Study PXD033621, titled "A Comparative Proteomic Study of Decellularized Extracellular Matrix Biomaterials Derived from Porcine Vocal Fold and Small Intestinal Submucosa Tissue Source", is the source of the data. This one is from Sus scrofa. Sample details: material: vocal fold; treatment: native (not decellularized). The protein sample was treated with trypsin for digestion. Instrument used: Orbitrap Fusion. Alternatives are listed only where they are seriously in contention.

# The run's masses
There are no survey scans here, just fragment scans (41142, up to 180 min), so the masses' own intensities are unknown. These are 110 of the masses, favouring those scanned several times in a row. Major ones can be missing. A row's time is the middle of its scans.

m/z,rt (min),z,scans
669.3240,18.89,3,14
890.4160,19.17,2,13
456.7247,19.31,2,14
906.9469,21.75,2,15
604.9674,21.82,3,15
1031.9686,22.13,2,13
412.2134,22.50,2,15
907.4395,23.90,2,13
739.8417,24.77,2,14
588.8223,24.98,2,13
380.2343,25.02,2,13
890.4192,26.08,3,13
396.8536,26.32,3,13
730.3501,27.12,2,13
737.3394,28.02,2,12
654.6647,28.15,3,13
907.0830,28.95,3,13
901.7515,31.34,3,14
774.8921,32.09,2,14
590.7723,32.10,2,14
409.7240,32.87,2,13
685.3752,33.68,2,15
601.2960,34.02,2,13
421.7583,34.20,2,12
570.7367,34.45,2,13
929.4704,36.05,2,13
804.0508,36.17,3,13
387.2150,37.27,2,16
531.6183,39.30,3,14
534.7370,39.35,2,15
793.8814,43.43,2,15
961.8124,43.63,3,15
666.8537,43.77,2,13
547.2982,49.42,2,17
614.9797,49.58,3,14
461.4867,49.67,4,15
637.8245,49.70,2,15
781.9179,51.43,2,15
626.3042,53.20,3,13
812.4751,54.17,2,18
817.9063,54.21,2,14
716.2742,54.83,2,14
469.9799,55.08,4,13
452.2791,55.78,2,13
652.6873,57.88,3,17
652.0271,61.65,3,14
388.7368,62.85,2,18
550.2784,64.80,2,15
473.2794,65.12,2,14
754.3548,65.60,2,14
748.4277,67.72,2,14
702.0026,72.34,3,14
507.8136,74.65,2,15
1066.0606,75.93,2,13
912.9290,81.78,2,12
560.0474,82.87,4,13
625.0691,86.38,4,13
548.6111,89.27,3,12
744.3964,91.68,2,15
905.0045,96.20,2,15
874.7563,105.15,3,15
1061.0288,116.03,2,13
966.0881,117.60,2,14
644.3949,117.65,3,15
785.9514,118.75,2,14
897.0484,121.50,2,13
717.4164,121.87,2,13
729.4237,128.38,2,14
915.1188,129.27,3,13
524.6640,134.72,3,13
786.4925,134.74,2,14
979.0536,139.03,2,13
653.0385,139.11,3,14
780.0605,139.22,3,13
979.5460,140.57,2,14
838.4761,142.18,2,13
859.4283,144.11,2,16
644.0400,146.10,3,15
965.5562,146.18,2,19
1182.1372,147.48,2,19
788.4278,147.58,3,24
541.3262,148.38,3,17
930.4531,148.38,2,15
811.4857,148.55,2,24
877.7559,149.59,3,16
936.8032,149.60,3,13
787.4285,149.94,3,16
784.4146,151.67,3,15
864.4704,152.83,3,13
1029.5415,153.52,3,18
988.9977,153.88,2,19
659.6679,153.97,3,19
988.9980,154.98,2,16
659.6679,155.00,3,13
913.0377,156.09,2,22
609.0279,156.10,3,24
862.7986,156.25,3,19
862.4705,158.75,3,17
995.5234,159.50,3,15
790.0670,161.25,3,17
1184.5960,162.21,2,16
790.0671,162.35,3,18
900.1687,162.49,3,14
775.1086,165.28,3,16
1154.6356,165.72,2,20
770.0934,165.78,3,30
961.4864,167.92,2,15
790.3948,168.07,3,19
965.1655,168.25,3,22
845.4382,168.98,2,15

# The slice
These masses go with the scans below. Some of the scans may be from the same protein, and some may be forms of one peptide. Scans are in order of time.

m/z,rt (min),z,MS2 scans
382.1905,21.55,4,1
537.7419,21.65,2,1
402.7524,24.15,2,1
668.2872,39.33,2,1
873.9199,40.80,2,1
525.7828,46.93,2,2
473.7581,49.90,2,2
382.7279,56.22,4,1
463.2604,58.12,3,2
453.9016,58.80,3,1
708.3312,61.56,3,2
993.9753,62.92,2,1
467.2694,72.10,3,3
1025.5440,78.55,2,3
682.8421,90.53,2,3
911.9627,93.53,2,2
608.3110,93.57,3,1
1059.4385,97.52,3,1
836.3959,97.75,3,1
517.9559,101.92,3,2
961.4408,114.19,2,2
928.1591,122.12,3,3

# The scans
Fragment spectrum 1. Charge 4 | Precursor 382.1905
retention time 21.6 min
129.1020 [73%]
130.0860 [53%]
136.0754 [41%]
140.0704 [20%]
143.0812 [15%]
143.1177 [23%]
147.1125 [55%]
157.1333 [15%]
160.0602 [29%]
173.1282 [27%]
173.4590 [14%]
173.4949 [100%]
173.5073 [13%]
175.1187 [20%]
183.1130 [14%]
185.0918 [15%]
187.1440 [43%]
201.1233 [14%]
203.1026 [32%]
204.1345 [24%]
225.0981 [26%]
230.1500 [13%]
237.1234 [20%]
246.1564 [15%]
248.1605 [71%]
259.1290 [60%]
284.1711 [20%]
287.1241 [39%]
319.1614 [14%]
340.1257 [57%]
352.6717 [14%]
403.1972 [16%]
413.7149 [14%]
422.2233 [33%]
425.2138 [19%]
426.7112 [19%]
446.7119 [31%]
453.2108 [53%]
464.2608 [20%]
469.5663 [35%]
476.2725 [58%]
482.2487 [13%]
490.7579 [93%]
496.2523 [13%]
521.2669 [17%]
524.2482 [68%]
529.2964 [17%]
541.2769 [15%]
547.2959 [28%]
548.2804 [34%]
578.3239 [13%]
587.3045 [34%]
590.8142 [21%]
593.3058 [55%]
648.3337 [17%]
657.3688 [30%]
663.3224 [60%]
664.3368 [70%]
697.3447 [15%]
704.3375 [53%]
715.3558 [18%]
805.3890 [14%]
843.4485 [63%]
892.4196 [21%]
ID: TEDSIHWQRPEK
Certainty: secure
Lower-ranked matches: n/a
Source protein: PZP alpha-2-macroglobulin like (PZP, A0A8D0PV72)
Interpreted peaks: {"y7++": 490.7579, "y1-H2O": 129.1020, "y6": 843.4485, "y2-NH3": 259.1290, "y1": 147.1125, "int. DSIH": 453.2108, "y11-NH3++": 704.3375, "y1-NH3": 130.0860, "y6++": 422.2233, "a2": 203.1026, "y5": 657.3688, "y8++": 547.2959, "y9++": 590.8142, "y10++": 648.3337, "y6-NH3++": 413.7149, "y7-NH3++": 482.2487}

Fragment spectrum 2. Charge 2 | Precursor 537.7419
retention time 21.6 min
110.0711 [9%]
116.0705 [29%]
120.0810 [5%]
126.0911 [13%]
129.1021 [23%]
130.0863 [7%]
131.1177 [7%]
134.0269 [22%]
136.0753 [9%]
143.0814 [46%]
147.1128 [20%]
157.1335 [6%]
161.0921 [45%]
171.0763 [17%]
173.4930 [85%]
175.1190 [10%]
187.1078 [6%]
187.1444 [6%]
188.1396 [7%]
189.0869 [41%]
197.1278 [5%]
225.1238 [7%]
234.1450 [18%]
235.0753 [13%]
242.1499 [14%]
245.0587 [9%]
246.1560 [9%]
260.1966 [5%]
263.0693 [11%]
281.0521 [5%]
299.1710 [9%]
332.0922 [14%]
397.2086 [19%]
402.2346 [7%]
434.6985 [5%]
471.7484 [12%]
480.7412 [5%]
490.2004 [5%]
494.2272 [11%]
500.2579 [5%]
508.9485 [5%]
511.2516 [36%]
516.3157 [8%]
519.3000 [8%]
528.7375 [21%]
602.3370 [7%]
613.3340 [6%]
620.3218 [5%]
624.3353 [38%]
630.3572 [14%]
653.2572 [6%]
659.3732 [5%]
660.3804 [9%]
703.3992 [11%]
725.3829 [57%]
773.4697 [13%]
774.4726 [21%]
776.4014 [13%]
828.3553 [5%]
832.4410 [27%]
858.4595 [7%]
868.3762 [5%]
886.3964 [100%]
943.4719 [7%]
ID: STC(+58.01)TINYSK
Certainty: secure
Lower-ranked matches: n/a
Source protein: Alpha-aminoadipic semialdehyde dehydrogenase (A0A481AQ46)
Interpreted peaks: {"y7": 886.3964, "y6": 725.3829, "a2": 161.0921, "b2": 189.0869, "y5": 624.3353, "y4": 511.2516, "y1-H2O": 129.1021, "parent-H2O++": 528.7375, "y1": 147.1128, "y3": 397.2086, "y2": 234.1450, "b2-H2O": 171.0763, "b3-H2O": 332.0922, "int. TC(+58.01)-CO": 235.0753, "y8++": 494.2272, "int. TC(+58.01)": 263.0693, "int. TC(+58.01)-H2O": 245.0587, "imm. Y": 136.0753, "y1-NH3": 130.0863, "y7-H2O++": 434.6985, "int. C(+58.01)TIN": 490.2004}

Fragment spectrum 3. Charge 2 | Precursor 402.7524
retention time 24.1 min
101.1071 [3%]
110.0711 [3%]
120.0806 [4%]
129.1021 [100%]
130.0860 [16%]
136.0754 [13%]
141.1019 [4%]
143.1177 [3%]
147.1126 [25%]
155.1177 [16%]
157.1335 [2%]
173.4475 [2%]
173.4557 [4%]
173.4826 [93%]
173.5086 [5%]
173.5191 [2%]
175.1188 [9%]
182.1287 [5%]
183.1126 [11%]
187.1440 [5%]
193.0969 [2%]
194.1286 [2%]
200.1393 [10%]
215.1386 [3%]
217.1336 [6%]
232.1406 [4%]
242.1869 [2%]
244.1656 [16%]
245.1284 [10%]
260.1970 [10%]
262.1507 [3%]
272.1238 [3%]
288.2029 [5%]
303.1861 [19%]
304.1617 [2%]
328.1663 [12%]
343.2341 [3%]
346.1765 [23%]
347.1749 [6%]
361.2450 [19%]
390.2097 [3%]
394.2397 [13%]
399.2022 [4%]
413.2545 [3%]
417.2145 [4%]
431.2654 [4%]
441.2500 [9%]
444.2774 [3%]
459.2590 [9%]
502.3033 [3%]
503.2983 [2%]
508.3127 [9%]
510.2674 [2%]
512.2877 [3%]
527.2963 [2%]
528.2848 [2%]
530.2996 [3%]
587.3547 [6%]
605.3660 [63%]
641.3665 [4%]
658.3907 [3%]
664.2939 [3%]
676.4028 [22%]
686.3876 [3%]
ID: KAPFTLK
Certainty: secure
Lower-ranked matches: n/a
Source protein: PZP alpha-2-macroglobulin like (PZP, A0A8D0PV72)
Interpreted peaks: {"y1-H2O": 129.1021, "y5": 605.3660, "y1": 147.1126, "int. PFT": 346.1765, "y6": 676.4028, "y5++": 303.1861, "y3": 361.2450, "y1-NH3": 130.0860, "parent-NH3++": 394.2397, "int. PFT-H2O": 328.1663, "b2-NH3": 183.1126, "b2": 200.1393, "y2": 260.1970, "int. PFTL": 459.2590, "y4": 508.3127, "y5-H2O": 587.3547, "b2-H2O": 182.1287, "b6-NH3": 641.3665, "int. APFT": 417.2145, "imm. F": 120.0806, "y3-H2O": 343.2341, "b6": 658.3907, "a1": 101.1071, "b5-NH3": 528.2848, "b5-H2O": 527.2963, "y2-H2O": 242.1869}

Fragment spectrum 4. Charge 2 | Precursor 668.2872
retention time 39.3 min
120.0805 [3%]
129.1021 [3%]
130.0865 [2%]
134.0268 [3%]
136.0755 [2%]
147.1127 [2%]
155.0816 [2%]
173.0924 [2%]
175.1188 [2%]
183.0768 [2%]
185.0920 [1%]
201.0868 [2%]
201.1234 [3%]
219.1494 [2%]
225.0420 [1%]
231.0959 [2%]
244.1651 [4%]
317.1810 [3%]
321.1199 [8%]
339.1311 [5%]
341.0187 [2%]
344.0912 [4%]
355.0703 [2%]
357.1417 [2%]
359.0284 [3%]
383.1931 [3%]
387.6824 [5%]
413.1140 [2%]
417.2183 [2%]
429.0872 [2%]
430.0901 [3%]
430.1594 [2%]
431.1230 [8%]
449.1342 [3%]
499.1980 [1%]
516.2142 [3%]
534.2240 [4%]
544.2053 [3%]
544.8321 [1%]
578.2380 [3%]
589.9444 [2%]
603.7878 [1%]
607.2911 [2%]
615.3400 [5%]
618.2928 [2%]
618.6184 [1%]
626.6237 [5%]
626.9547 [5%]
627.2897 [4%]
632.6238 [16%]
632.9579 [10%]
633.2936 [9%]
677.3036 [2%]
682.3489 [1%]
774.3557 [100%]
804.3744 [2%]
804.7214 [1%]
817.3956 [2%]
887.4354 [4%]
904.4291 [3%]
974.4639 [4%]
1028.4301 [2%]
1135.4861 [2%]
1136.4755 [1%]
ID: EAC(+58.01)SIPVC(+58.01)GQGR
Certainty: secure
Lower-ranked matches: n/a
Source protein: Prothrombin (F2, Q19AZ8)
Interpreted peaks: {"y7": 774.3557, "b4-H2O": 431.1230, "y7++": 387.6824, "y9": 974.4639, "b3-H2O": 344.0912, "y8": 887.4354, "y5": 578.2380, "b4": 449.1342, "b5-H2O": 544.2053, "int. SI": 201.1234, "b2": 201.0868, "a2": 173.0924, "b2-H2O": 183.0768, "y10": 1135.4861, "y4": 417.2183, "y1": 175.1188, "y6": 677.3036}

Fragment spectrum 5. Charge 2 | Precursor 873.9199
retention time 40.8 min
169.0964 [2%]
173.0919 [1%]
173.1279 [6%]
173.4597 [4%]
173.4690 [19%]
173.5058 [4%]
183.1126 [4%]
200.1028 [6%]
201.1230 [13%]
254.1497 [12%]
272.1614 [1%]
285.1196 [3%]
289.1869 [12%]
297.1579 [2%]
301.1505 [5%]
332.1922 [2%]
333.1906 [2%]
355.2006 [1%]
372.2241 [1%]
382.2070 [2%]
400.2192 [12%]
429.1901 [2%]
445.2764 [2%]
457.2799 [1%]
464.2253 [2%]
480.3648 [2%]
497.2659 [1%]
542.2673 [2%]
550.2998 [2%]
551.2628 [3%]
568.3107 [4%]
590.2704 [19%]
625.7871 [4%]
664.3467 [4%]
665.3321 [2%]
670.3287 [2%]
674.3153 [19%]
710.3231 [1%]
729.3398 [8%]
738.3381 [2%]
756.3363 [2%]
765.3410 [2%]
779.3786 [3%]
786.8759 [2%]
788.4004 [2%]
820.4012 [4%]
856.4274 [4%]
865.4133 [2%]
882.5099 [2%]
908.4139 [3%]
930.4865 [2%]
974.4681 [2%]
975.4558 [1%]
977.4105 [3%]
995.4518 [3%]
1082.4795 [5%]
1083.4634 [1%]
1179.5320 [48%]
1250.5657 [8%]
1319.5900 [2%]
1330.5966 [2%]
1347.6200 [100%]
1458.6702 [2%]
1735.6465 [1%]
ID: VTAQPAPSSEDLSMASR
Certainty: secure
Lower-ranked matches: n/a
Source protein: PZP alpha-2-macroglobulin like (PZP, A0A8D0PV72)
Interpreted peaks: {"y13": 1347.6200, "y11": 1179.5320, "y13++": 674.3153, "y11++": 590.2704, "b2": 201.1230, "b4": 400.2192, "b3-H2O": 254.1497, "y12": 1250.5657, "y14-H2O++": 729.3398, "int. AQ": 200.1028, "a2": 173.1279, "int. TAQ": 301.1505, "y10": 1082.4795, "y6": 664.3467, "b2-H2O": 183.1126, "b6": 568.3107, "y12++": 625.7871, "y5": 551.2628, "y8": 908.4139, "y7": 779.3786, "y9": 995.4518, "y13-NH3": 1330.5966, "int. PA": 169.0964, "int. AQP": 297.1579, "y15-NH3++": 765.3410, "y14-NH3": 1458.6702, "b4-H2O": 382.2070, "y4": 464.2253, "y3": 333.1906, "b6-H2O": 550.2998, "y14++": 738.3381, "parent-NH3++": 865.4133, "b5": 497.2659, "b3": 272.1614, "int. TA": 173.0919, "a4": 372.2241}

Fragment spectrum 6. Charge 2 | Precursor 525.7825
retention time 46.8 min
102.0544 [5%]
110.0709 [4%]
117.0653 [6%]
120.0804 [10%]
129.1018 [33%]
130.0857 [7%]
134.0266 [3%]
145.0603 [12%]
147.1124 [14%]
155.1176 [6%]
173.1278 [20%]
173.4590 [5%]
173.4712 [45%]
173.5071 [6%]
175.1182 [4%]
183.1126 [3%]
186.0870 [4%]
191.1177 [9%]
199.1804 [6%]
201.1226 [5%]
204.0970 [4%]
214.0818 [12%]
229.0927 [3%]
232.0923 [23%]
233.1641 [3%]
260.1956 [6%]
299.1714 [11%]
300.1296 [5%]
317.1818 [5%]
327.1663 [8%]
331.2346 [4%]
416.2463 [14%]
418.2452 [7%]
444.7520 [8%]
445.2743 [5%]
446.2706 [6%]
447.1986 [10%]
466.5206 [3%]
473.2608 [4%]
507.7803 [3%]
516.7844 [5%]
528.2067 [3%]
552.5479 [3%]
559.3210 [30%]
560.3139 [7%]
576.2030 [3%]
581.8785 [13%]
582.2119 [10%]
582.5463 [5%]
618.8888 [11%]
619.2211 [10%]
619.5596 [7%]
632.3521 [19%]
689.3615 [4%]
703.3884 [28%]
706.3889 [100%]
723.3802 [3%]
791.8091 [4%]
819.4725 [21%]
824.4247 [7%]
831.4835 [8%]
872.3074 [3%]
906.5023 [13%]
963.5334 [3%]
ID: SGSLFNNAIK
Certainty: secure
Lower-ranked matches: n/a
Source protein: PZP alpha-2-macroglobulin like (PZP, A0A8D0PV72)
Interpreted peaks: {"y6": 706.3889, "y1-H2O": 129.1018, "y5": 559.3210, "b3": 232.0923, "y7": 819.4725, "int. SL-CO": 173.1278, "y1": 147.1124, "y8": 906.5023, "b2": 145.0603, "b3-H2O": 214.0818, "int. NAI": 299.1714, "imm. F": 120.0804, "int. FNNA": 447.1986, "b4-H2O": 327.1663, "y8-H2O++": 444.7520, "y1-NH3": 130.0857, "a2": 117.0653, "y2": 260.1956, "int. NNA": 300.1296, "y4": 445.2743, "parent-H2O++": 516.7844, "int. SL": 201.1226, "y3": 331.2346, "y9-H2O++": 473.2608, "y6-NH3": 689.3615, "a3": 204.0970, "int. NA": 186.0870, "int. NN": 229.0927, "y9": 963.5334, "int. SL-H2O": 183.1126}
Apparently also in the isolation window: AFKAWSLAR (2+), giving y1 175.1182, b4 418.2452, y4 446.2706, y5 632.3521, y6 703.3884, y7 831.4835

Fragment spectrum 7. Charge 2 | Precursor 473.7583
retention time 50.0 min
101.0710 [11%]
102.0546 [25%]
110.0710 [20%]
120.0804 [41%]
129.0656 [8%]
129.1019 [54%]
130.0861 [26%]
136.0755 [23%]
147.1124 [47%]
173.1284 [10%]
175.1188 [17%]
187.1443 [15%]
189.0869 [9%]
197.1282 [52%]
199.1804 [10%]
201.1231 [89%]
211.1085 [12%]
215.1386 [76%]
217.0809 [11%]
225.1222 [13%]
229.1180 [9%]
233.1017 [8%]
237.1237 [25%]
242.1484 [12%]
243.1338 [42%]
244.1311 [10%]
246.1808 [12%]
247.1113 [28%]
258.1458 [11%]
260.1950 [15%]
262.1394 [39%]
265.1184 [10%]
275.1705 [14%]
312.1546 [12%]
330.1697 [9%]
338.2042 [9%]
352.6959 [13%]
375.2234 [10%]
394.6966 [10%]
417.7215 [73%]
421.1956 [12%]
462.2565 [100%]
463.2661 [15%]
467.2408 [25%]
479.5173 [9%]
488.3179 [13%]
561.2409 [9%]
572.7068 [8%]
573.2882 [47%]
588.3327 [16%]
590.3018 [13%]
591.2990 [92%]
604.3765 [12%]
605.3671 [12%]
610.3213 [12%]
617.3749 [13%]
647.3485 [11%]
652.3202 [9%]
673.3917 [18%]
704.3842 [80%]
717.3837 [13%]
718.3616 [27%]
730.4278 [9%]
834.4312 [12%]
ID: ELLESLDK
Certainty: secure
Lower-ranked matches: n/a
Source protein: PZP alpha-2-macroglobulin like (PZP, A0A8D0PV72)
Interpreted peaks: {"y4": 462.2565, "y5": 591.2990, "int. SL": 201.1231, "y6": 704.3842, "a2": 215.1386, "y1-H2O": 129.1019, "y5-H2O": 573.2882, "y1": 147.1124, "b2": 243.1338, "y2": 262.1394, "y1-NH3": 130.0861, "a1": 102.0546, "y6++": 352.6959, "b2-H2O": 225.1222, "int. ES": 217.0809, "y3": 375.2234, "int. SL-CO": 173.1284, "y2-H2O": 244.1311, "int. ES-CO": 189.0869, "b3-H2O": 338.2042, "int. LD": 229.1180}

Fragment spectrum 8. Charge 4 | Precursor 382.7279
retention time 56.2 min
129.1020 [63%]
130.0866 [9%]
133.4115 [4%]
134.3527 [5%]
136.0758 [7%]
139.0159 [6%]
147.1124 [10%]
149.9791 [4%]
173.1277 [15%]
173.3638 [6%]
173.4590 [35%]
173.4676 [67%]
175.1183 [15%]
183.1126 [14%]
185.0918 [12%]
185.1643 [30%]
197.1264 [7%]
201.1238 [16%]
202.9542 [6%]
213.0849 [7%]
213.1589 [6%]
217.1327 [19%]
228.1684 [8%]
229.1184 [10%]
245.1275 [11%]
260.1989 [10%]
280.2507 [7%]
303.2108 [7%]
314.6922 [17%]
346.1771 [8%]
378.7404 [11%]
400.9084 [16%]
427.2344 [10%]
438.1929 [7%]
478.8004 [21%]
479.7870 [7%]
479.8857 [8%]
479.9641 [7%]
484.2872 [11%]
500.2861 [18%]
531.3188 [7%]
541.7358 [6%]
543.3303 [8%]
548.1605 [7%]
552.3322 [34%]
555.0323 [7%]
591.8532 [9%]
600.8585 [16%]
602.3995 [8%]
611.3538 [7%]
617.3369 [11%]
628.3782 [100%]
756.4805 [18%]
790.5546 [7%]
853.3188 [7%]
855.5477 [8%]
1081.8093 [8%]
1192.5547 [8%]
ID: VLDPFTVKPLDRK
Certainty: secure
Lower-ranked matches: n/a
Source protein: Transketolase (TKT, A0A8D2BKD7)
Interpreted peaks: {"y5": 628.3782, "y1-H2O": 129.1020, "y9++": 552.3322, "a2": 185.1643, "y8++": 478.8004, "int. PF-CO": 217.1327, "y6": 756.4805, "y5++": 314.6922, "y10++": 600.8585, "y10+++": 400.9084, "int. TV": 201.1238, "int. TV-CO": 173.1277, "int. TV-H2O": 183.1126, "int. DP-CO": 185.0918, "y6++": 378.7404, "int. PF": 245.1275, "y1": 147.1124, "int. LD": 229.1184, "y10-H2O++": 591.8532, "y1-NH3": 130.0866, "y9-H2O++": 543.3303, "int. PFT": 346.1771, "y7": 855.5477, "int. VK": 228.1684, "int. DP": 213.0849, "y4": 531.3188, "y5-NH3": 611.3538, "y2": 303.2108, "b2": 213.1589}

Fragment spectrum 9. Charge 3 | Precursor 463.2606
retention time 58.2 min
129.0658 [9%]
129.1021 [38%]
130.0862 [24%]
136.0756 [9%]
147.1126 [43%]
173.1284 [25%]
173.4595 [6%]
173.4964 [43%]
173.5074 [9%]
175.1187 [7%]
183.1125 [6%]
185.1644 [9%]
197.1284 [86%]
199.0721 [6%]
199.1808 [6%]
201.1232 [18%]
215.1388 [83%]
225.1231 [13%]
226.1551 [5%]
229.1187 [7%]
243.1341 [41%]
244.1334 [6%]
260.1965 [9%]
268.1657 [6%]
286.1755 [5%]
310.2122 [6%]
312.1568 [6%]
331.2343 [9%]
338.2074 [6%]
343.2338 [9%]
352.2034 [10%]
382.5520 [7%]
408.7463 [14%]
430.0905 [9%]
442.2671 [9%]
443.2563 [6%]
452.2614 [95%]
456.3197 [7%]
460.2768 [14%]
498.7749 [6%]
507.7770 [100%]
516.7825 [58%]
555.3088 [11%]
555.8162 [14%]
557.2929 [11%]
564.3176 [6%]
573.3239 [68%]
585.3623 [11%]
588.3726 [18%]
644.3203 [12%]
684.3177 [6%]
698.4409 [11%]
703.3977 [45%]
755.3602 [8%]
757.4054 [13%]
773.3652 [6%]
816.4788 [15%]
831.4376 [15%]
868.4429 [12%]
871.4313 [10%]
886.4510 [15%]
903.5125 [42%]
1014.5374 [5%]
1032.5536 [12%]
Compared with scan 7, this peptide measures about 441.26 Da heavier. Shared peaks include scan 7's b2 and y1. Shifted by that mass, divided by the ion's charge: that scan's y2 to 703.3977 (y6 here), y3 to 816.4788 (y7 here), y4 to 903.5125 (y8 here), y5 to 1032.5536 (y9 here), y6++ to 573.3239 (y10++ here).
ID: ELLESLDKEAIK
Certainty: secure
Lower-ranked matches: n/a
Source protein: PZP alpha-2-macroglobulin like (PZP, A0A8D0PV72)
Interpreted peaks: {"y9-H2O++": 507.7770, "y8++": 452.2614, "a2": 215.1388, "y10++": 573.3239, "y9++": 516.7825, "y6": 703.3977, "y1": 147.1126, "y8": 903.5125, "b2": 243.1341, "y1-H2O": 129.1021, "int. SL-CO": 173.1284, "y1-NH3": 130.0862, "y5": 588.3726, "int. SL": 201.1232, "y7": 816.4788, "y7++": 408.7463, "y4": 460.2768, "b2-H2O": 225.1231, "y9": 1032.5536, "y6++": 352.2034, "y3": 331.2343, "y2": 260.1965, "y4-H2O": 442.2671, "int. LD": 229.1187, "y10+++": 382.5520, "int. SL-H2O": 183.1125, "y10-H2O++": 564.3176, "b3-H2O": 338.2074, "y5-NH3++": 286.1755}

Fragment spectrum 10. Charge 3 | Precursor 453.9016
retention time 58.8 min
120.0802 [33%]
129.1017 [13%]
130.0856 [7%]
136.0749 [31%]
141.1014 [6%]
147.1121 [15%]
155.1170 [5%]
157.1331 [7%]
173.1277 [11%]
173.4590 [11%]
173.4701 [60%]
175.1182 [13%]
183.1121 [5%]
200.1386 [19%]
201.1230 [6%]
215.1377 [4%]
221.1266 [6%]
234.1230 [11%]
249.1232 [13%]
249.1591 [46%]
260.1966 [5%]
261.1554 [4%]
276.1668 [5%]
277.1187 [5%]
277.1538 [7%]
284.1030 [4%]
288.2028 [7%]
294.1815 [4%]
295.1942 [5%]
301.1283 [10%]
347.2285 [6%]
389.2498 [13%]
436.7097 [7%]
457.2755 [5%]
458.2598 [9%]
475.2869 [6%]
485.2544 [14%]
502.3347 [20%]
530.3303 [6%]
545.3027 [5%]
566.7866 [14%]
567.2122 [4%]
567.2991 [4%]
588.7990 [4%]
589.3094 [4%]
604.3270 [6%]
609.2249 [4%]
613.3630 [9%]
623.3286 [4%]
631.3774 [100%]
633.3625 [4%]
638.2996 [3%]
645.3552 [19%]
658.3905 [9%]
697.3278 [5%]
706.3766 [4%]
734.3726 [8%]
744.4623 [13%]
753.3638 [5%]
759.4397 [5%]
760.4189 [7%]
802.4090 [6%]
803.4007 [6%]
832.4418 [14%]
ID: NIYHDLEQSIK
Certainty: secure
Lower-ranked matches: n/a
Source protein: Protein kinase C and casein kinase substrate in neurons 2 (PACSIN2, A0A8D1LYW3)
Interpreted peaks: {"imm. Y": 136.0749, "a2": 200.1386, "y1": 147.1121, "y8++": 485.2544, "y9++": 566.7866, "y7": 832.4418, "y1-H2O": 129.1017, "y4-NH3": 458.2598, "y1-NH3": 130.0856, "y4": 475.2869, "y5": 604.3270, "y3": 347.2285, "y2": 260.1966, "y4-H2O": 457.2755, "y10++": 623.3286}

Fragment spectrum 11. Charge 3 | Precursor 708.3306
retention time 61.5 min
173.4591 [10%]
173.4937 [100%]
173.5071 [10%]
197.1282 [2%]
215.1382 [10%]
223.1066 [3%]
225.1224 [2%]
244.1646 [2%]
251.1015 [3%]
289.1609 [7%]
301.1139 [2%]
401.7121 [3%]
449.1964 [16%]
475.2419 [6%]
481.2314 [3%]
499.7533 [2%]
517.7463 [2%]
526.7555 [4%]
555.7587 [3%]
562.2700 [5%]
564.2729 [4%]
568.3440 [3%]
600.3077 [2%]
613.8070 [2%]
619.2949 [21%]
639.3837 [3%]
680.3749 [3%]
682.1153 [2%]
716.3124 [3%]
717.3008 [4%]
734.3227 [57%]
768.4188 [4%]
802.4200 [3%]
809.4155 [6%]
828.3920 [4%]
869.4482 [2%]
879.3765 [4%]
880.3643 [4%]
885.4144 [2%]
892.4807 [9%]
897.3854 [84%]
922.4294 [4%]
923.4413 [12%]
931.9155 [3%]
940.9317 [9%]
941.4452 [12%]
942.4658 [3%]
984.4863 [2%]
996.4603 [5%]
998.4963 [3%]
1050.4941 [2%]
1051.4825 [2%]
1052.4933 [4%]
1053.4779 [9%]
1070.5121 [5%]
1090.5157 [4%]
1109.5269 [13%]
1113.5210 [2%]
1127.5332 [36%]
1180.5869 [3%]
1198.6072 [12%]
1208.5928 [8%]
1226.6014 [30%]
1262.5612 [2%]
ID: ELGLREENEGVYN(+0.98)GSWGGR
Certainty: secure
Lower-ranked matches: n/a
Source protein: Alpha-aminoadipic semialdehyde dehydrogenase (A0A481AQ46)
Interpreted peaks: {"y8": 897.3854, "y7": 734.3227, "b10": 1127.5332, "b11": 1226.6014, "y6": 619.2949, "y8++": 449.1964, "b10-H2O": 1109.5269, "a11": 1198.6072, "a2": 215.1382, "y17++": 940.9317, "y10": 1053.4779, "b11-H2O": 1208.5928, "y3": 289.1609, "b7-H2O": 809.4155, "y4": 475.2419, "y5": 562.2700, "b9": 1070.5121, "y9": 996.4603, "y8-H2O": 879.3765, "b9-H2O": 1052.4933, "b9-H2O++": 526.7555, "y8-NH3": 880.3643, "y7-NH3": 717.3008, "b10++": 564.2729, "b10-NH3++": 555.7587, "y7-H2O": 716.3124, "b6-H2O": 680.3749, "b2-H2O": 225.1224, "int. NEG": 301.1139, "b11++": 613.8070}

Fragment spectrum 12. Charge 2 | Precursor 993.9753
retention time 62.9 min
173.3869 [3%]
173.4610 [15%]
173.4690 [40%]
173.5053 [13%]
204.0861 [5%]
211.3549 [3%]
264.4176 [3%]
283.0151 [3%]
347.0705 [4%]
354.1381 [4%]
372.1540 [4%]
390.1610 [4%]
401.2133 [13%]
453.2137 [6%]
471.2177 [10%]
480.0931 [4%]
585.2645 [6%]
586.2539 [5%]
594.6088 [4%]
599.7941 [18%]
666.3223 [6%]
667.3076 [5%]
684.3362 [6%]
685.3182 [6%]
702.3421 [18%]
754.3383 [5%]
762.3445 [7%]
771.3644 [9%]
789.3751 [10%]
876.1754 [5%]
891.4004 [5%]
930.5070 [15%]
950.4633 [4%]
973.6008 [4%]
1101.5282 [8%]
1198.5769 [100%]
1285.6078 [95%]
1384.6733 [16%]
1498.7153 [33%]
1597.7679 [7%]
ID: SGGSTVNVSPPLETC(+58.01)VPER
Certainty: secure
Lower-ranked matches: n/a
Source protein: Prothrombin (F2, Q19AZ8)
Interpreted peaks: {"y10": 1198.5769, "y11": 1285.6078, "y13": 1498.7153, "y10++": 599.7941, "b8": 702.3421, "y12": 1384.6733, "y3": 401.2133, "b6-H2O": 471.2177, "b9": 789.3751, "b9-H2O": 771.3644, "y9": 1101.5282, "y6": 762.3445, "y14": 1597.7679, "b8-H2O": 684.3362, "b7-H2O": 585.2645, "b8-NH3": 685.3182, "y7": 891.4004, "b7-NH3": 586.2539, "y18++": 950.4633, "b5-H2O": 372.1540, "b5": 390.1610}

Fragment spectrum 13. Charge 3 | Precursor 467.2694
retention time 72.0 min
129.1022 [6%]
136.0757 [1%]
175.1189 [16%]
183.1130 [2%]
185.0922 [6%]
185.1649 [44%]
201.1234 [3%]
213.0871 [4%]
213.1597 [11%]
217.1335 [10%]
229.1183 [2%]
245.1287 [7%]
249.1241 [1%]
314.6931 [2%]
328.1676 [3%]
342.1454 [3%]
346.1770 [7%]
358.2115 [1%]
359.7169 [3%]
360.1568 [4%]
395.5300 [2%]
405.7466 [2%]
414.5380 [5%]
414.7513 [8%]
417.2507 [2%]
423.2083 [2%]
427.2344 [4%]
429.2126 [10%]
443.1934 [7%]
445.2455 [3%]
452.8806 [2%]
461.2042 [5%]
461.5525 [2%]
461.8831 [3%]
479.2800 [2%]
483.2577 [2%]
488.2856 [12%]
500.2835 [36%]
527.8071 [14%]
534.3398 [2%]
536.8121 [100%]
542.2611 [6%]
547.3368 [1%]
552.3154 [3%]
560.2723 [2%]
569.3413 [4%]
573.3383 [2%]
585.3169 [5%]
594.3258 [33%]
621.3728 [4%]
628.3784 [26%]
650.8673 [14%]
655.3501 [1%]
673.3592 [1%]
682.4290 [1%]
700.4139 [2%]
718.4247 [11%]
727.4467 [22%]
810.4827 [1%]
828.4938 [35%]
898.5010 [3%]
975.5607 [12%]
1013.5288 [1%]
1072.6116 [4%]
Against scan 8, this peptide measures about 128.10 Da lighter. Shared peaks include scan 8's b2. Moved by the same mass, divided by the ion's charge: scan 8's y2 to 175.1189 (y1 here), y5 to 500.2835 (y4 here), y6 to 628.3784 (y5 here), y6++ to 314.6931 (y5++ here), y7 to 727.4467 (y6 here).
ID: VLDPFTVKPLDR
Certainty: secure
Lower-ranked matches: n/a
Source protein: Transketolase (TKT, A0A8D2BKD7)
Interpreted peaks: {"y9++": 536.8121, "a2": 185.1649, "y4": 500.2835, "y7": 828.4938, "y10++": 594.3258, "y5": 628.3784, "y6": 727.4467, "y1": 175.1189, "y11++": 650.8673, "y9-H2O++": 527.8071, "y8++": 488.2856, "y8": 975.5607, "b2": 213.1597, "int. PF-CO": 217.1335, "y7++": 414.7513, "int. PFT": 346.1770, "int. PF": 245.1287, "int. DP-CO": 185.0922, "y10-H2O++": 585.3169, "int. DPFT": 461.2042, "int. DPF": 360.1568, "y9": 1072.6116, "int. DP": 213.0871, "int. PFT-H2O": 328.1676, "int. PFTV": 445.2455, "int. TV": 201.1234, "int. LD": 229.1183, "y7-H2O++": 405.7466, "y8-H2O++": 479.2800, "int. PFTVK": 573.3383, "y5++": 314.6931, "y4-NH3": 483.2577, "int. TV-H2O": 183.1130, "b6-H2O": 655.3501, "b6": 673.3592, "int. FT": 249.1241, "y9+++": 358.2115, "y7-H2O": 810.4827}

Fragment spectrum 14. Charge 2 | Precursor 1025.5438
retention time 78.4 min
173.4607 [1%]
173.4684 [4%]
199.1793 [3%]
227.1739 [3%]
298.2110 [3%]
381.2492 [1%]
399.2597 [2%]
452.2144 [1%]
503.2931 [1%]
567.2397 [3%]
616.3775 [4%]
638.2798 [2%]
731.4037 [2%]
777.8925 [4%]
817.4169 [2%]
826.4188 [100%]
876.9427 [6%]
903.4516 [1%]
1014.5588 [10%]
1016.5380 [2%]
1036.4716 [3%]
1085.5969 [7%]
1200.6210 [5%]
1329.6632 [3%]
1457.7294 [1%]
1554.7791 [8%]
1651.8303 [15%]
ID: ILATPPQEDAPSVDITNIR
Certainty: secure
Lower-ranked matches: n/a
Source protein: Transketolase (TKT, A0A8D2BKD7)
Interpreted peaks: {"y15++": 826.4188, "y15": 1651.8303, "y9": 1014.5588, "y14": 1554.7791, "y10": 1085.5969, "y16++": 876.9427, "y11": 1200.6210, "y14++": 777.8925, "y5": 616.3775, "int. PPQED": 567.2397, "b3": 298.2110, "a2": 199.1793, "b2": 227.1739, "y12": 1329.6632, "parent-H2O++": 1016.5380, "int. PPQEDA": 638.2798, "b4": 399.2597, "y6": 731.4037, "y15-H2O++": 817.4169, "y13": 1457.7294, "int. PPQE": 452.2144, "b4-H2O": 381.2492, "y17-H2O++": 903.4516, "y4": 503.2931}

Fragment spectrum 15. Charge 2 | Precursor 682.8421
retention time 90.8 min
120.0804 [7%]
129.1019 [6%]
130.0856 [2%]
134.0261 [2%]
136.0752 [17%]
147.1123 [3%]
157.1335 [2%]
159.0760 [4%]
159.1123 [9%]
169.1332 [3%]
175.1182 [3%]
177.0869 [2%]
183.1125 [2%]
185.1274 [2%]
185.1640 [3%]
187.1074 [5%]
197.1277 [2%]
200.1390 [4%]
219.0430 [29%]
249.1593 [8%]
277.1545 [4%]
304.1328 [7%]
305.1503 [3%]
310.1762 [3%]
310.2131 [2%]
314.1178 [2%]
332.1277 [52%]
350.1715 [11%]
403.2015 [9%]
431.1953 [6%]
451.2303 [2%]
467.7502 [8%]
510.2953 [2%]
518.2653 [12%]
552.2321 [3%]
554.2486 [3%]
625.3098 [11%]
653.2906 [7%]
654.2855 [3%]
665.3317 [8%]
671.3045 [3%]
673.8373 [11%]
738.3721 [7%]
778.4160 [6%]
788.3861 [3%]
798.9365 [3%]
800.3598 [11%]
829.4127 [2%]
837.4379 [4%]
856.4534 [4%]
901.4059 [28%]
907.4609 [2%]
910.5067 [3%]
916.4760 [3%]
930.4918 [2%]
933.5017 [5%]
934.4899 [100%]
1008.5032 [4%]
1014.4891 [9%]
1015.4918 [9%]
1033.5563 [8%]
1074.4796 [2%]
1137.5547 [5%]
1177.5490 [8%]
ID: QVETELFPC(+58.01)LK
Certainty: probable
Lower-ranked matches: n/a
Source protein: Aldo-keto reductase family 7 member A2 (AKR7A2, A0A4X1W617)
Interpreted peaks: {"y4": 518.2653, "parent-H2O++": 673.8373, "y3-H2O": 403.2015, "y5": 665.3317, "imm. F": 120.0804, "y1-H2O": 129.1019, "y6": 778.4160, "y9": 1137.5547, "y8": 1008.5032, "a2": 200.1390, "y1": 147.1123, "y1-NH3": 130.0856, "b7-H2O": 829.4127, "y7": 907.4609}

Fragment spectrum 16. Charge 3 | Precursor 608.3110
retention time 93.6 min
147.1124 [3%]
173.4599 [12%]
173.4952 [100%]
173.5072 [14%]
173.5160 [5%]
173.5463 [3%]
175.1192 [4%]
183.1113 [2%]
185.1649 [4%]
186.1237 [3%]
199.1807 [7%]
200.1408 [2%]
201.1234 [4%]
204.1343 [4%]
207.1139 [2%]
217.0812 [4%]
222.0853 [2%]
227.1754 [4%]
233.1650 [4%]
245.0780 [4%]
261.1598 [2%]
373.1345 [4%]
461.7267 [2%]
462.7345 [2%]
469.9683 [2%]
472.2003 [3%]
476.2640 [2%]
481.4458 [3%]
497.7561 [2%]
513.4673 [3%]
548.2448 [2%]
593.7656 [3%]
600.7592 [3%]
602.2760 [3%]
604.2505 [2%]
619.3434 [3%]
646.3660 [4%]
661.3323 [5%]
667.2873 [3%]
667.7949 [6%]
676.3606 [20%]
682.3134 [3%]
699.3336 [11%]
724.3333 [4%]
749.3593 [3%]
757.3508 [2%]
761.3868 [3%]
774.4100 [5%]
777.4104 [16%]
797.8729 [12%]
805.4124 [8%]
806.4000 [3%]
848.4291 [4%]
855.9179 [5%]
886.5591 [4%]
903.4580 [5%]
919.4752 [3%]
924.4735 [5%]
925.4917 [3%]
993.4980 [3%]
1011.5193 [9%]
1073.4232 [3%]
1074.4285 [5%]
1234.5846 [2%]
ID: DEQVNLLSFTGSTQVGK
Certainty: secure
Lower-ranked matches: n/a
Source protein: Alpha-aminoadipic semialdehyde dehydrogenase (A0A481AQ46)
Interpreted peaks: {"y7": 676.3606, "y8": 777.4104, "b6": 699.3336, "y10": 1011.5193, "y9": 924.4735, "b3": 373.1345, "b2": 245.0780, "a2": 217.0812, "y2": 204.1343, "y10-H2O": 993.4980, "y2-H2O": 186.1237, "b6-NH3": 682.3134, "y1": 147.1124, "b4": 472.2003, "y6": 619.3434, "y9++": 462.7345}

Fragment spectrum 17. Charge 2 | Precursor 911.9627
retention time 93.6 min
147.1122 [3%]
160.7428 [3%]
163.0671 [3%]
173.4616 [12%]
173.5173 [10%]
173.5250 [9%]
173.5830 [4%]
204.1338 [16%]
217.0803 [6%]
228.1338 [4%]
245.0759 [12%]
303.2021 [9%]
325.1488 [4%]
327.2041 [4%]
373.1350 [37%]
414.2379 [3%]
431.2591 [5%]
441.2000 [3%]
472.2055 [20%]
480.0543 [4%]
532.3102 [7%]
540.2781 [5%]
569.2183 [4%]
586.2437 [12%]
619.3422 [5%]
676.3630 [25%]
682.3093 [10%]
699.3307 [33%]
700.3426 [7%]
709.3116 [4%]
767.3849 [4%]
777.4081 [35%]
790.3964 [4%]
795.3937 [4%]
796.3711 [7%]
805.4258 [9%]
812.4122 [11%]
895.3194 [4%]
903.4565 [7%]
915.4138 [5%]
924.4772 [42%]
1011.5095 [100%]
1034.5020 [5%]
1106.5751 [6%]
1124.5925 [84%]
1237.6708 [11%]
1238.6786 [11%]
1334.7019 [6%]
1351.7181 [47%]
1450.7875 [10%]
The same neutral mass as scan 16, in a different charge state and at about the same time. The peaks in common include scan 16's b6, y1, y2, y6, y7, y8, y9 and y10.
ID: DEQVNLLSFTGSTQVGK
Certainty: secure
Lower-ranked matches: n/a
Source protein: Alpha-aminoadipic semialdehyde dehydrogenase (A0A481AQ46)
Interpreted peaks: {"y10": 1011.5095, "y11": 1124.5925, "y13": 1351.7181, "y9": 924.4772, "b3": 373.1350, "y8": 777.4081, "b6": 699.3307, "y7": 676.3630, "b4": 472.2055, "y2": 204.1338, "b2": 245.0759, "b5": 586.2437, "y12 isotope": 1238.6786, "b7": 812.4122, "y12": 1237.6708, "y14": 1450.7875, "b6-NH3": 682.3093, "y3": 303.2021, "parent-NH3++": 903.4565, "y5": 532.3102, "a2": 217.0803, "y11-H2O": 1106.5751, "y13-NH3": 1334.7019, "y6": 619.3422, "y4": 431.2591, "int. VNL": 327.2041, "b7-NH3": 795.3937, "b5-NH3": 569.2183, "int. QV": 228.1338, "y1": 147.1122, "y4-NH3": 414.2379}

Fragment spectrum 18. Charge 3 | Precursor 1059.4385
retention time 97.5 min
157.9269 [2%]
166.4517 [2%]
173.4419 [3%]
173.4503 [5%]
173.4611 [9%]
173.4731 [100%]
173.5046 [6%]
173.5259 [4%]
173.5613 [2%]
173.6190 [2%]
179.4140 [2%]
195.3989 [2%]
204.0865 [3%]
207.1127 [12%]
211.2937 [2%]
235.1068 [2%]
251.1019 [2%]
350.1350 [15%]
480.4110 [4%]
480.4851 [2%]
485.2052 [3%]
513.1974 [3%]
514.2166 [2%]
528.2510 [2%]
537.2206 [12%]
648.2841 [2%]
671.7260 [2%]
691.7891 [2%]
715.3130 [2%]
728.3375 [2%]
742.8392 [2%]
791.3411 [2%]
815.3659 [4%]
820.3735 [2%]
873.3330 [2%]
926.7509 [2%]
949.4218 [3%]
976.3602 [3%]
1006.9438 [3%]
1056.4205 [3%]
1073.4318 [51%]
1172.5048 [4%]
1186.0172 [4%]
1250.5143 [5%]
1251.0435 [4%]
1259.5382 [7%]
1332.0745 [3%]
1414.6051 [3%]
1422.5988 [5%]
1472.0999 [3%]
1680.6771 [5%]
ID: AYDYYETEEFAIEEYSVPC(+58.01)SAESEHR selected as M+1
Certainty: secure
Lower-ranked matches: n/a
Source protein: PZP alpha-2-macroglobulin like (PZP, A0A8D0PV72)
Interpreted peaks: {"y9": 1073.4318, "b3": 350.1350, "y9++": 537.2206, "a2": 207.1127, "y11": 1259.5382, "y12": 1422.5988, "y14": 1680.6771, "y21++": 1250.5143, "y10": 1172.5048, "y7": 815.3659, "y20++": 1186.0172, "a4": 485.2052, "y9-NH3": 1056.4205, "y22++": 1332.0745, "y8": 976.3602, "b4": 513.1974, "int. YS": 251.1019, "y6": 728.3375, "y4": 528.2510, "b2": 235.1068}

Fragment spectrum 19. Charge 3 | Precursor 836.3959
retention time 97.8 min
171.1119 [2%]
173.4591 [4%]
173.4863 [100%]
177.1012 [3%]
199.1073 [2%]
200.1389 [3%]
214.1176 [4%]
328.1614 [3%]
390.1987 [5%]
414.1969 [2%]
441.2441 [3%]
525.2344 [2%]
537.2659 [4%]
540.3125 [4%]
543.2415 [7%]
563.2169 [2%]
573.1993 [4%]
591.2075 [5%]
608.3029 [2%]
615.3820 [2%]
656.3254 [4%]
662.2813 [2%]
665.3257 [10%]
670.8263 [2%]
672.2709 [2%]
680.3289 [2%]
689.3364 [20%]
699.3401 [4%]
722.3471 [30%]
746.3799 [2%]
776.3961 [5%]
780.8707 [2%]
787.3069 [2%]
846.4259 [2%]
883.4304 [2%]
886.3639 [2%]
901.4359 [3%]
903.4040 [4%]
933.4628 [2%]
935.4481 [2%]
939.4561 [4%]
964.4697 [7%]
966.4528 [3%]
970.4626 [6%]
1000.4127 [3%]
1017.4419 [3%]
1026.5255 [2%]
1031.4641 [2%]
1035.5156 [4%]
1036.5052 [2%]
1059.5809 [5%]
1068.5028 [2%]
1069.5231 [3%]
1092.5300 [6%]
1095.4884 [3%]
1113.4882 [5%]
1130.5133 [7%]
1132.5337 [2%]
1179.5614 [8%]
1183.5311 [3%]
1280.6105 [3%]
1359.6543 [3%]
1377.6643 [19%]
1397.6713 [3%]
ID: GSDC(+58.01)GIVNVNIPTSGAEIGGAFGGEK
Certainty: secure
Lower-ranked matches: n/a
Source protein: Alpha-aminoadipic semialdehyde dehydrogenase (A0A481AQ46)
Interpreted peaks: {"y8": 722.3471, "y15++": 689.3364, "y15": 1377.6643, "y7": 665.3257, "y13": 1179.5614, "y10": 964.4697, "b11": 1130.5133, "int. PTSGAE": 543.2415, "y12": 1092.5300, "b11-NH3": 1113.4882, "b6": 591.2075, "y4": 390.1987, "y5": 537.2659, "y11": 1035.5156, "int. VN": 214.1176, "b6-H2O": 573.1993, "y14": 1280.6105, "y15-H2O": 1359.6543, "int. NVNI": 441.2441, "int. NVN": 328.1614, "b10-NH3": 1000.4127, "b9-NH3": 886.3639, "a6": 563.2169, "y6": 608.3029, "int. GI": 171.1119, "b7-H2O": 672.2709, "int. PT": 199.1073, "y15-H2O++": 680.3289, "int. PTSGA": 414.1969}

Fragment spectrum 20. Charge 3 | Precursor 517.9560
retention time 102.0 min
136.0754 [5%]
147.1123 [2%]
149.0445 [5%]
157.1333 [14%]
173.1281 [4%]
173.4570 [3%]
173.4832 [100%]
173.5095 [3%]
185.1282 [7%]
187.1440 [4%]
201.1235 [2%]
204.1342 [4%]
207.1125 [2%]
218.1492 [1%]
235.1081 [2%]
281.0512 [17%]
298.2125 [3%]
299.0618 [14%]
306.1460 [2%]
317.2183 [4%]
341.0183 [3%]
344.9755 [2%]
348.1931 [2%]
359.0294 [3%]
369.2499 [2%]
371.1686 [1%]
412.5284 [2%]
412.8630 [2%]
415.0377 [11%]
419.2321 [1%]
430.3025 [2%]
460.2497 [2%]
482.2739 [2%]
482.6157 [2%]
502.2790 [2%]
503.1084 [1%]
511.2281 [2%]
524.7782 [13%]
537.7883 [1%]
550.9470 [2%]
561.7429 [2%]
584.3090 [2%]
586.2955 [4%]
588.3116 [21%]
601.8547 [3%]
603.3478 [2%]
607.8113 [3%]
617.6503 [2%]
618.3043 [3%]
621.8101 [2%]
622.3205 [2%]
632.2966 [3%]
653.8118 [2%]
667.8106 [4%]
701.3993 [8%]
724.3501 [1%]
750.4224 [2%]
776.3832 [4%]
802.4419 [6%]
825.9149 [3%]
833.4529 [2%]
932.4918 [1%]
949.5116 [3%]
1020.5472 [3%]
ID: ALLAYAFTLAGNQAK
Certainty: secure
Lower-ranked matches: n/a
Source protein: PZP alpha-2-macroglobulin like (PZP, A0A8D0PV72)
Interpreted peaks: {"y6": 588.3116, "a2": 157.1333, "y7": 701.3993, "b2": 185.1282, "y8": 802.4419, "imm. Y": 136.0754, "y9": 949.5116, "y10": 1020.5472, "b3": 298.2125, "y2-NH3": 201.1235, "b6": 603.3478, "b8-H2O": 833.4529, "b4": 369.2499, "y4": 460.2497, "int. LAY": 348.1931, "int. AYA": 306.1460, "y1": 147.1123, "b7": 750.4224, "int. LAYA": 419.2321, "y2": 218.1492, "y9-NH3": 932.4918, "int. AGNQ": 371.1686}

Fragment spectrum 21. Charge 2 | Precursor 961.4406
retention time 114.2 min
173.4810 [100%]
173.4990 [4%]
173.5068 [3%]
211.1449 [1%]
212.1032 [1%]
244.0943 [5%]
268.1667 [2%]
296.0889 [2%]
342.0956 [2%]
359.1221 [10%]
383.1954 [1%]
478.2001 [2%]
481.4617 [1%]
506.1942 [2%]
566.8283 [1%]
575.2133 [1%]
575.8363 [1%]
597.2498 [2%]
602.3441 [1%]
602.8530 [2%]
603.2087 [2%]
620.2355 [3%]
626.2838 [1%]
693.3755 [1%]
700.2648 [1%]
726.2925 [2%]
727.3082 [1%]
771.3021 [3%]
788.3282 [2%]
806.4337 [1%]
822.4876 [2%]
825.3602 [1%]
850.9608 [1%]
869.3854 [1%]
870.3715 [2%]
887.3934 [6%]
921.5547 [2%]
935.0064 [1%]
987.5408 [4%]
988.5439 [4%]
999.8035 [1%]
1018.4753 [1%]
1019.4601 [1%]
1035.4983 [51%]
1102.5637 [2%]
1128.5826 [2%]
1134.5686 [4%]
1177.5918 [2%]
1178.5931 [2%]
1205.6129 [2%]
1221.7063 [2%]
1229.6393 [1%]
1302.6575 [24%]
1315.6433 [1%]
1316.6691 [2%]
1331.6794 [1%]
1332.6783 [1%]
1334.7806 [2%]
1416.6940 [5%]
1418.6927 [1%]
ID: DQDFNPAVPLVENFC(+58.01)R
Certainty: secure
Lower-ranked matches: n/a
Source protein: Prothrombin (F2, Q19AZ8)
Interpreted peaks: {"y8": 1035.4983, "y11": 1302.6575, "b3": 359.1221, "b8": 887.3934, "y12": 1416.6940, "b2": 244.0943, "y9": 1134.5686, "b7-NH3": 771.3021, "b5": 620.2355, "y5": 726.2925, "y4": 597.2498, "b8-NH3": 870.3715, "b11-H2O": 1178.5931, "b5-NH3": 603.2087, "y10": 1205.6129, "b4": 506.1942, "a4": 478.2001, "b7": 788.3282, "int. PAV": 268.1667, "b3-NH3": 342.0956, "y6": 825.3602, "y8-NH3": 1018.4753, "b6-NH3": 700.2648, "int. PL": 211.1449, "b8-H2O": 869.3854, "int. NP": 212.1032}
Apparently also in the isolation window: RPLIDQVVQTALSETQDPEEVSVTVK (3+), giving b7 822.4876, b8 921.5547, y9 987.5408, y10 1102.5637, b11 1221.7063, y12 1331.6794, b12 1334.7806

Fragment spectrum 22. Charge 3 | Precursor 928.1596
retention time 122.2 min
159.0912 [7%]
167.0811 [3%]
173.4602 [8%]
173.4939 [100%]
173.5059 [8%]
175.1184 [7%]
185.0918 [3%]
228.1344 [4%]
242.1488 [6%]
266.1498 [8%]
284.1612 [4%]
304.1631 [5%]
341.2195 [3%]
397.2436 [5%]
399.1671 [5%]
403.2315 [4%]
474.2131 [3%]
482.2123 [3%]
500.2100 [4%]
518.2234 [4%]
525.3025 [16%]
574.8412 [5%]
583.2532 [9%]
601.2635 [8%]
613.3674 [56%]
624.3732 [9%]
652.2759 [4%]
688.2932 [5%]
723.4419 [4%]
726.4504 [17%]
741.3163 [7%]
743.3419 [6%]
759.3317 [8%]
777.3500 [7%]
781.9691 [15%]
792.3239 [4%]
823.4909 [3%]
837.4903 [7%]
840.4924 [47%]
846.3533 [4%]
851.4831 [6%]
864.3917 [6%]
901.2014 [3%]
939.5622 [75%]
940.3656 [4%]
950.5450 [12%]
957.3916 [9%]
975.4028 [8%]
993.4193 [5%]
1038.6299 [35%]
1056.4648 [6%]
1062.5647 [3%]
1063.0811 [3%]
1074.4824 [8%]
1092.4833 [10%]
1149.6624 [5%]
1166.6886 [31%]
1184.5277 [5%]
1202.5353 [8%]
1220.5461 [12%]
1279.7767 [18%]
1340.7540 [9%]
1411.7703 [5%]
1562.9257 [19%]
ID: ETWTTSASEVQPSVLQVVNLPIVER
Certainty: secure
Lower-ranked matches: n/a
Source protein: Prothrombin (F2, Q19AZ8)
Interpreted peaks: {"y8": 939.5622, "y5": 613.3674, "y7": 840.4924, "y9": 1038.6299, "y10": 1166.6886, "y14": 1562.9257, "y11": 1279.7767, "y6": 726.4504, "int. PSVLQ": 525.3025, "y14++": 781.9691, "b11": 1220.5461, "b10": 1092.4833, "int. PSVLQV": 624.3732, "b10-H2O": 1074.4824, "b7-H2O": 759.3317, "b5-H2O": 601.2635, "b11-H2O": 1202.5353, "int. PSV-H2O": 266.1498, "b9-H2O": 975.4028, "b7": 777.3500, "y1": 175.1184, "y15-NH3++": 837.4903, "imm. W": 159.0912, "int. LQ": 242.1488, "int. PSVL": 397.2436, "y10-NH3": 1149.6624, "y10-H2O++": 574.8412, "b9": 993.4193, "b3-H2O": 399.1671, "b6-H2O": 688.2932, "y2": 304.1631, "int. PSV": 284.1612, "b4-H2O": 500.2100, "b4": 518.2234, "int. VQ": 228.1344, "y3": 403.2315, "b8-H2O": 846.3533, "int. PS": 185.0918, "int. VLQ": 341.2195, "int. PS-H2O": 167.0811}

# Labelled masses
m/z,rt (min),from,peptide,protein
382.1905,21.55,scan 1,TEDSIHWQRPEK,PZP
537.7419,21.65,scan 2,STC(+58.01)TINYSK,Alpha-aminoadipic semialdehyde dehydrogenase (A0A481AQ46)
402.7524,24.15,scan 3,KAPFTLK,PZP
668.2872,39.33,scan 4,EAC(+58.01)SIPVC(+58.01)GQGR,F2
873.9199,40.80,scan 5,VTAQPAPSSEDLSMASR,PZP
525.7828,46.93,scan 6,SGSLFNNAIK,PZP
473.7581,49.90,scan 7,ELLESLDK,PZP
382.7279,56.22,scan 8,VLDPFTVKPLDRK,TKT
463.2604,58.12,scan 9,ELLESLDKEAIK,PZP
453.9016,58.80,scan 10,NIYHDLEQSIK,PACSIN2
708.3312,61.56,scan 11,ELGLREENEGVYN(+0.98)GSWGGR,Alpha-aminoadipic semialdehyde dehydrogenase (A0A481AQ46)
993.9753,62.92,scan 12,SGGSTVNVSPPLETC(+58.01)VPER,F2
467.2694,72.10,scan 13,VLDPFTVKPLDR,TKT
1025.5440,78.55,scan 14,ILATPPQEDAPSVDITNIR,TKT
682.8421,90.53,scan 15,QVETELFPC(+58.01)LK,AKR7A2
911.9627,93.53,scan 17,DEQVNLLSFTGSTQVGK,Alpha-aminoadipic semialdehyde dehydrogenase (A0A481AQ46)
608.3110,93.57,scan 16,DEQVNLLSFTGSTQVGK,Alpha-aminoadipic semialdehyde dehydrogenase (A0A481AQ46)
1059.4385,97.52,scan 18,AYDYYETEEFAIEEYSVPC(+58.01)SAESEHR selected as M+1,PZP
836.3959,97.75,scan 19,GSDC(+58.01)GIVNVNIPTSGAEIGGAFGGEK,Alpha-aminoadipic semialdehyde dehydrogenase (A0A481AQ46)
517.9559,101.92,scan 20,ALLAYAFTLAGNQAK,PZP
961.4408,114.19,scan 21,DQDFNPAVPLVENFC(+58.01)R,F2
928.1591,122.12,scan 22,ETWTTSASEVQPSVLQVVNLPIVER,F2

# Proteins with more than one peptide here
- Scans 1, 3, 5, 6, 7, 9, 18 and 20: 8 peptides of PZP alpha-2-macroglobulin like (PZP, A0A8D0PV72). These scans cover residues 1134-1143, 1198-1212, 1215-1238, 1266-1282, 1388-1394 and 1499-1524 of its 1526 residues.
- Scans 2, 11, 16, 17 and 19: 4 peptides of Alpha-aminoadipic semialdehyde dehydrogenase (A0A481AQ46). These scans cover residues 62-80, 282-298, 493-518 and 538-546 of its 557 residues.
- Scans 4, 12, 21 and 22: 4 peptides of Prothrombin (F2, Q19AZ8). These scans cover residues 180-191, 200-218, 249-264 and 510-534 of its 623 residues.
- Scans 8, 13 and 14: 3 peptides of Transketolase (TKT, A0A8D2BKD7). These scans cover residues 396-414 and 643-655 of its 735 residues.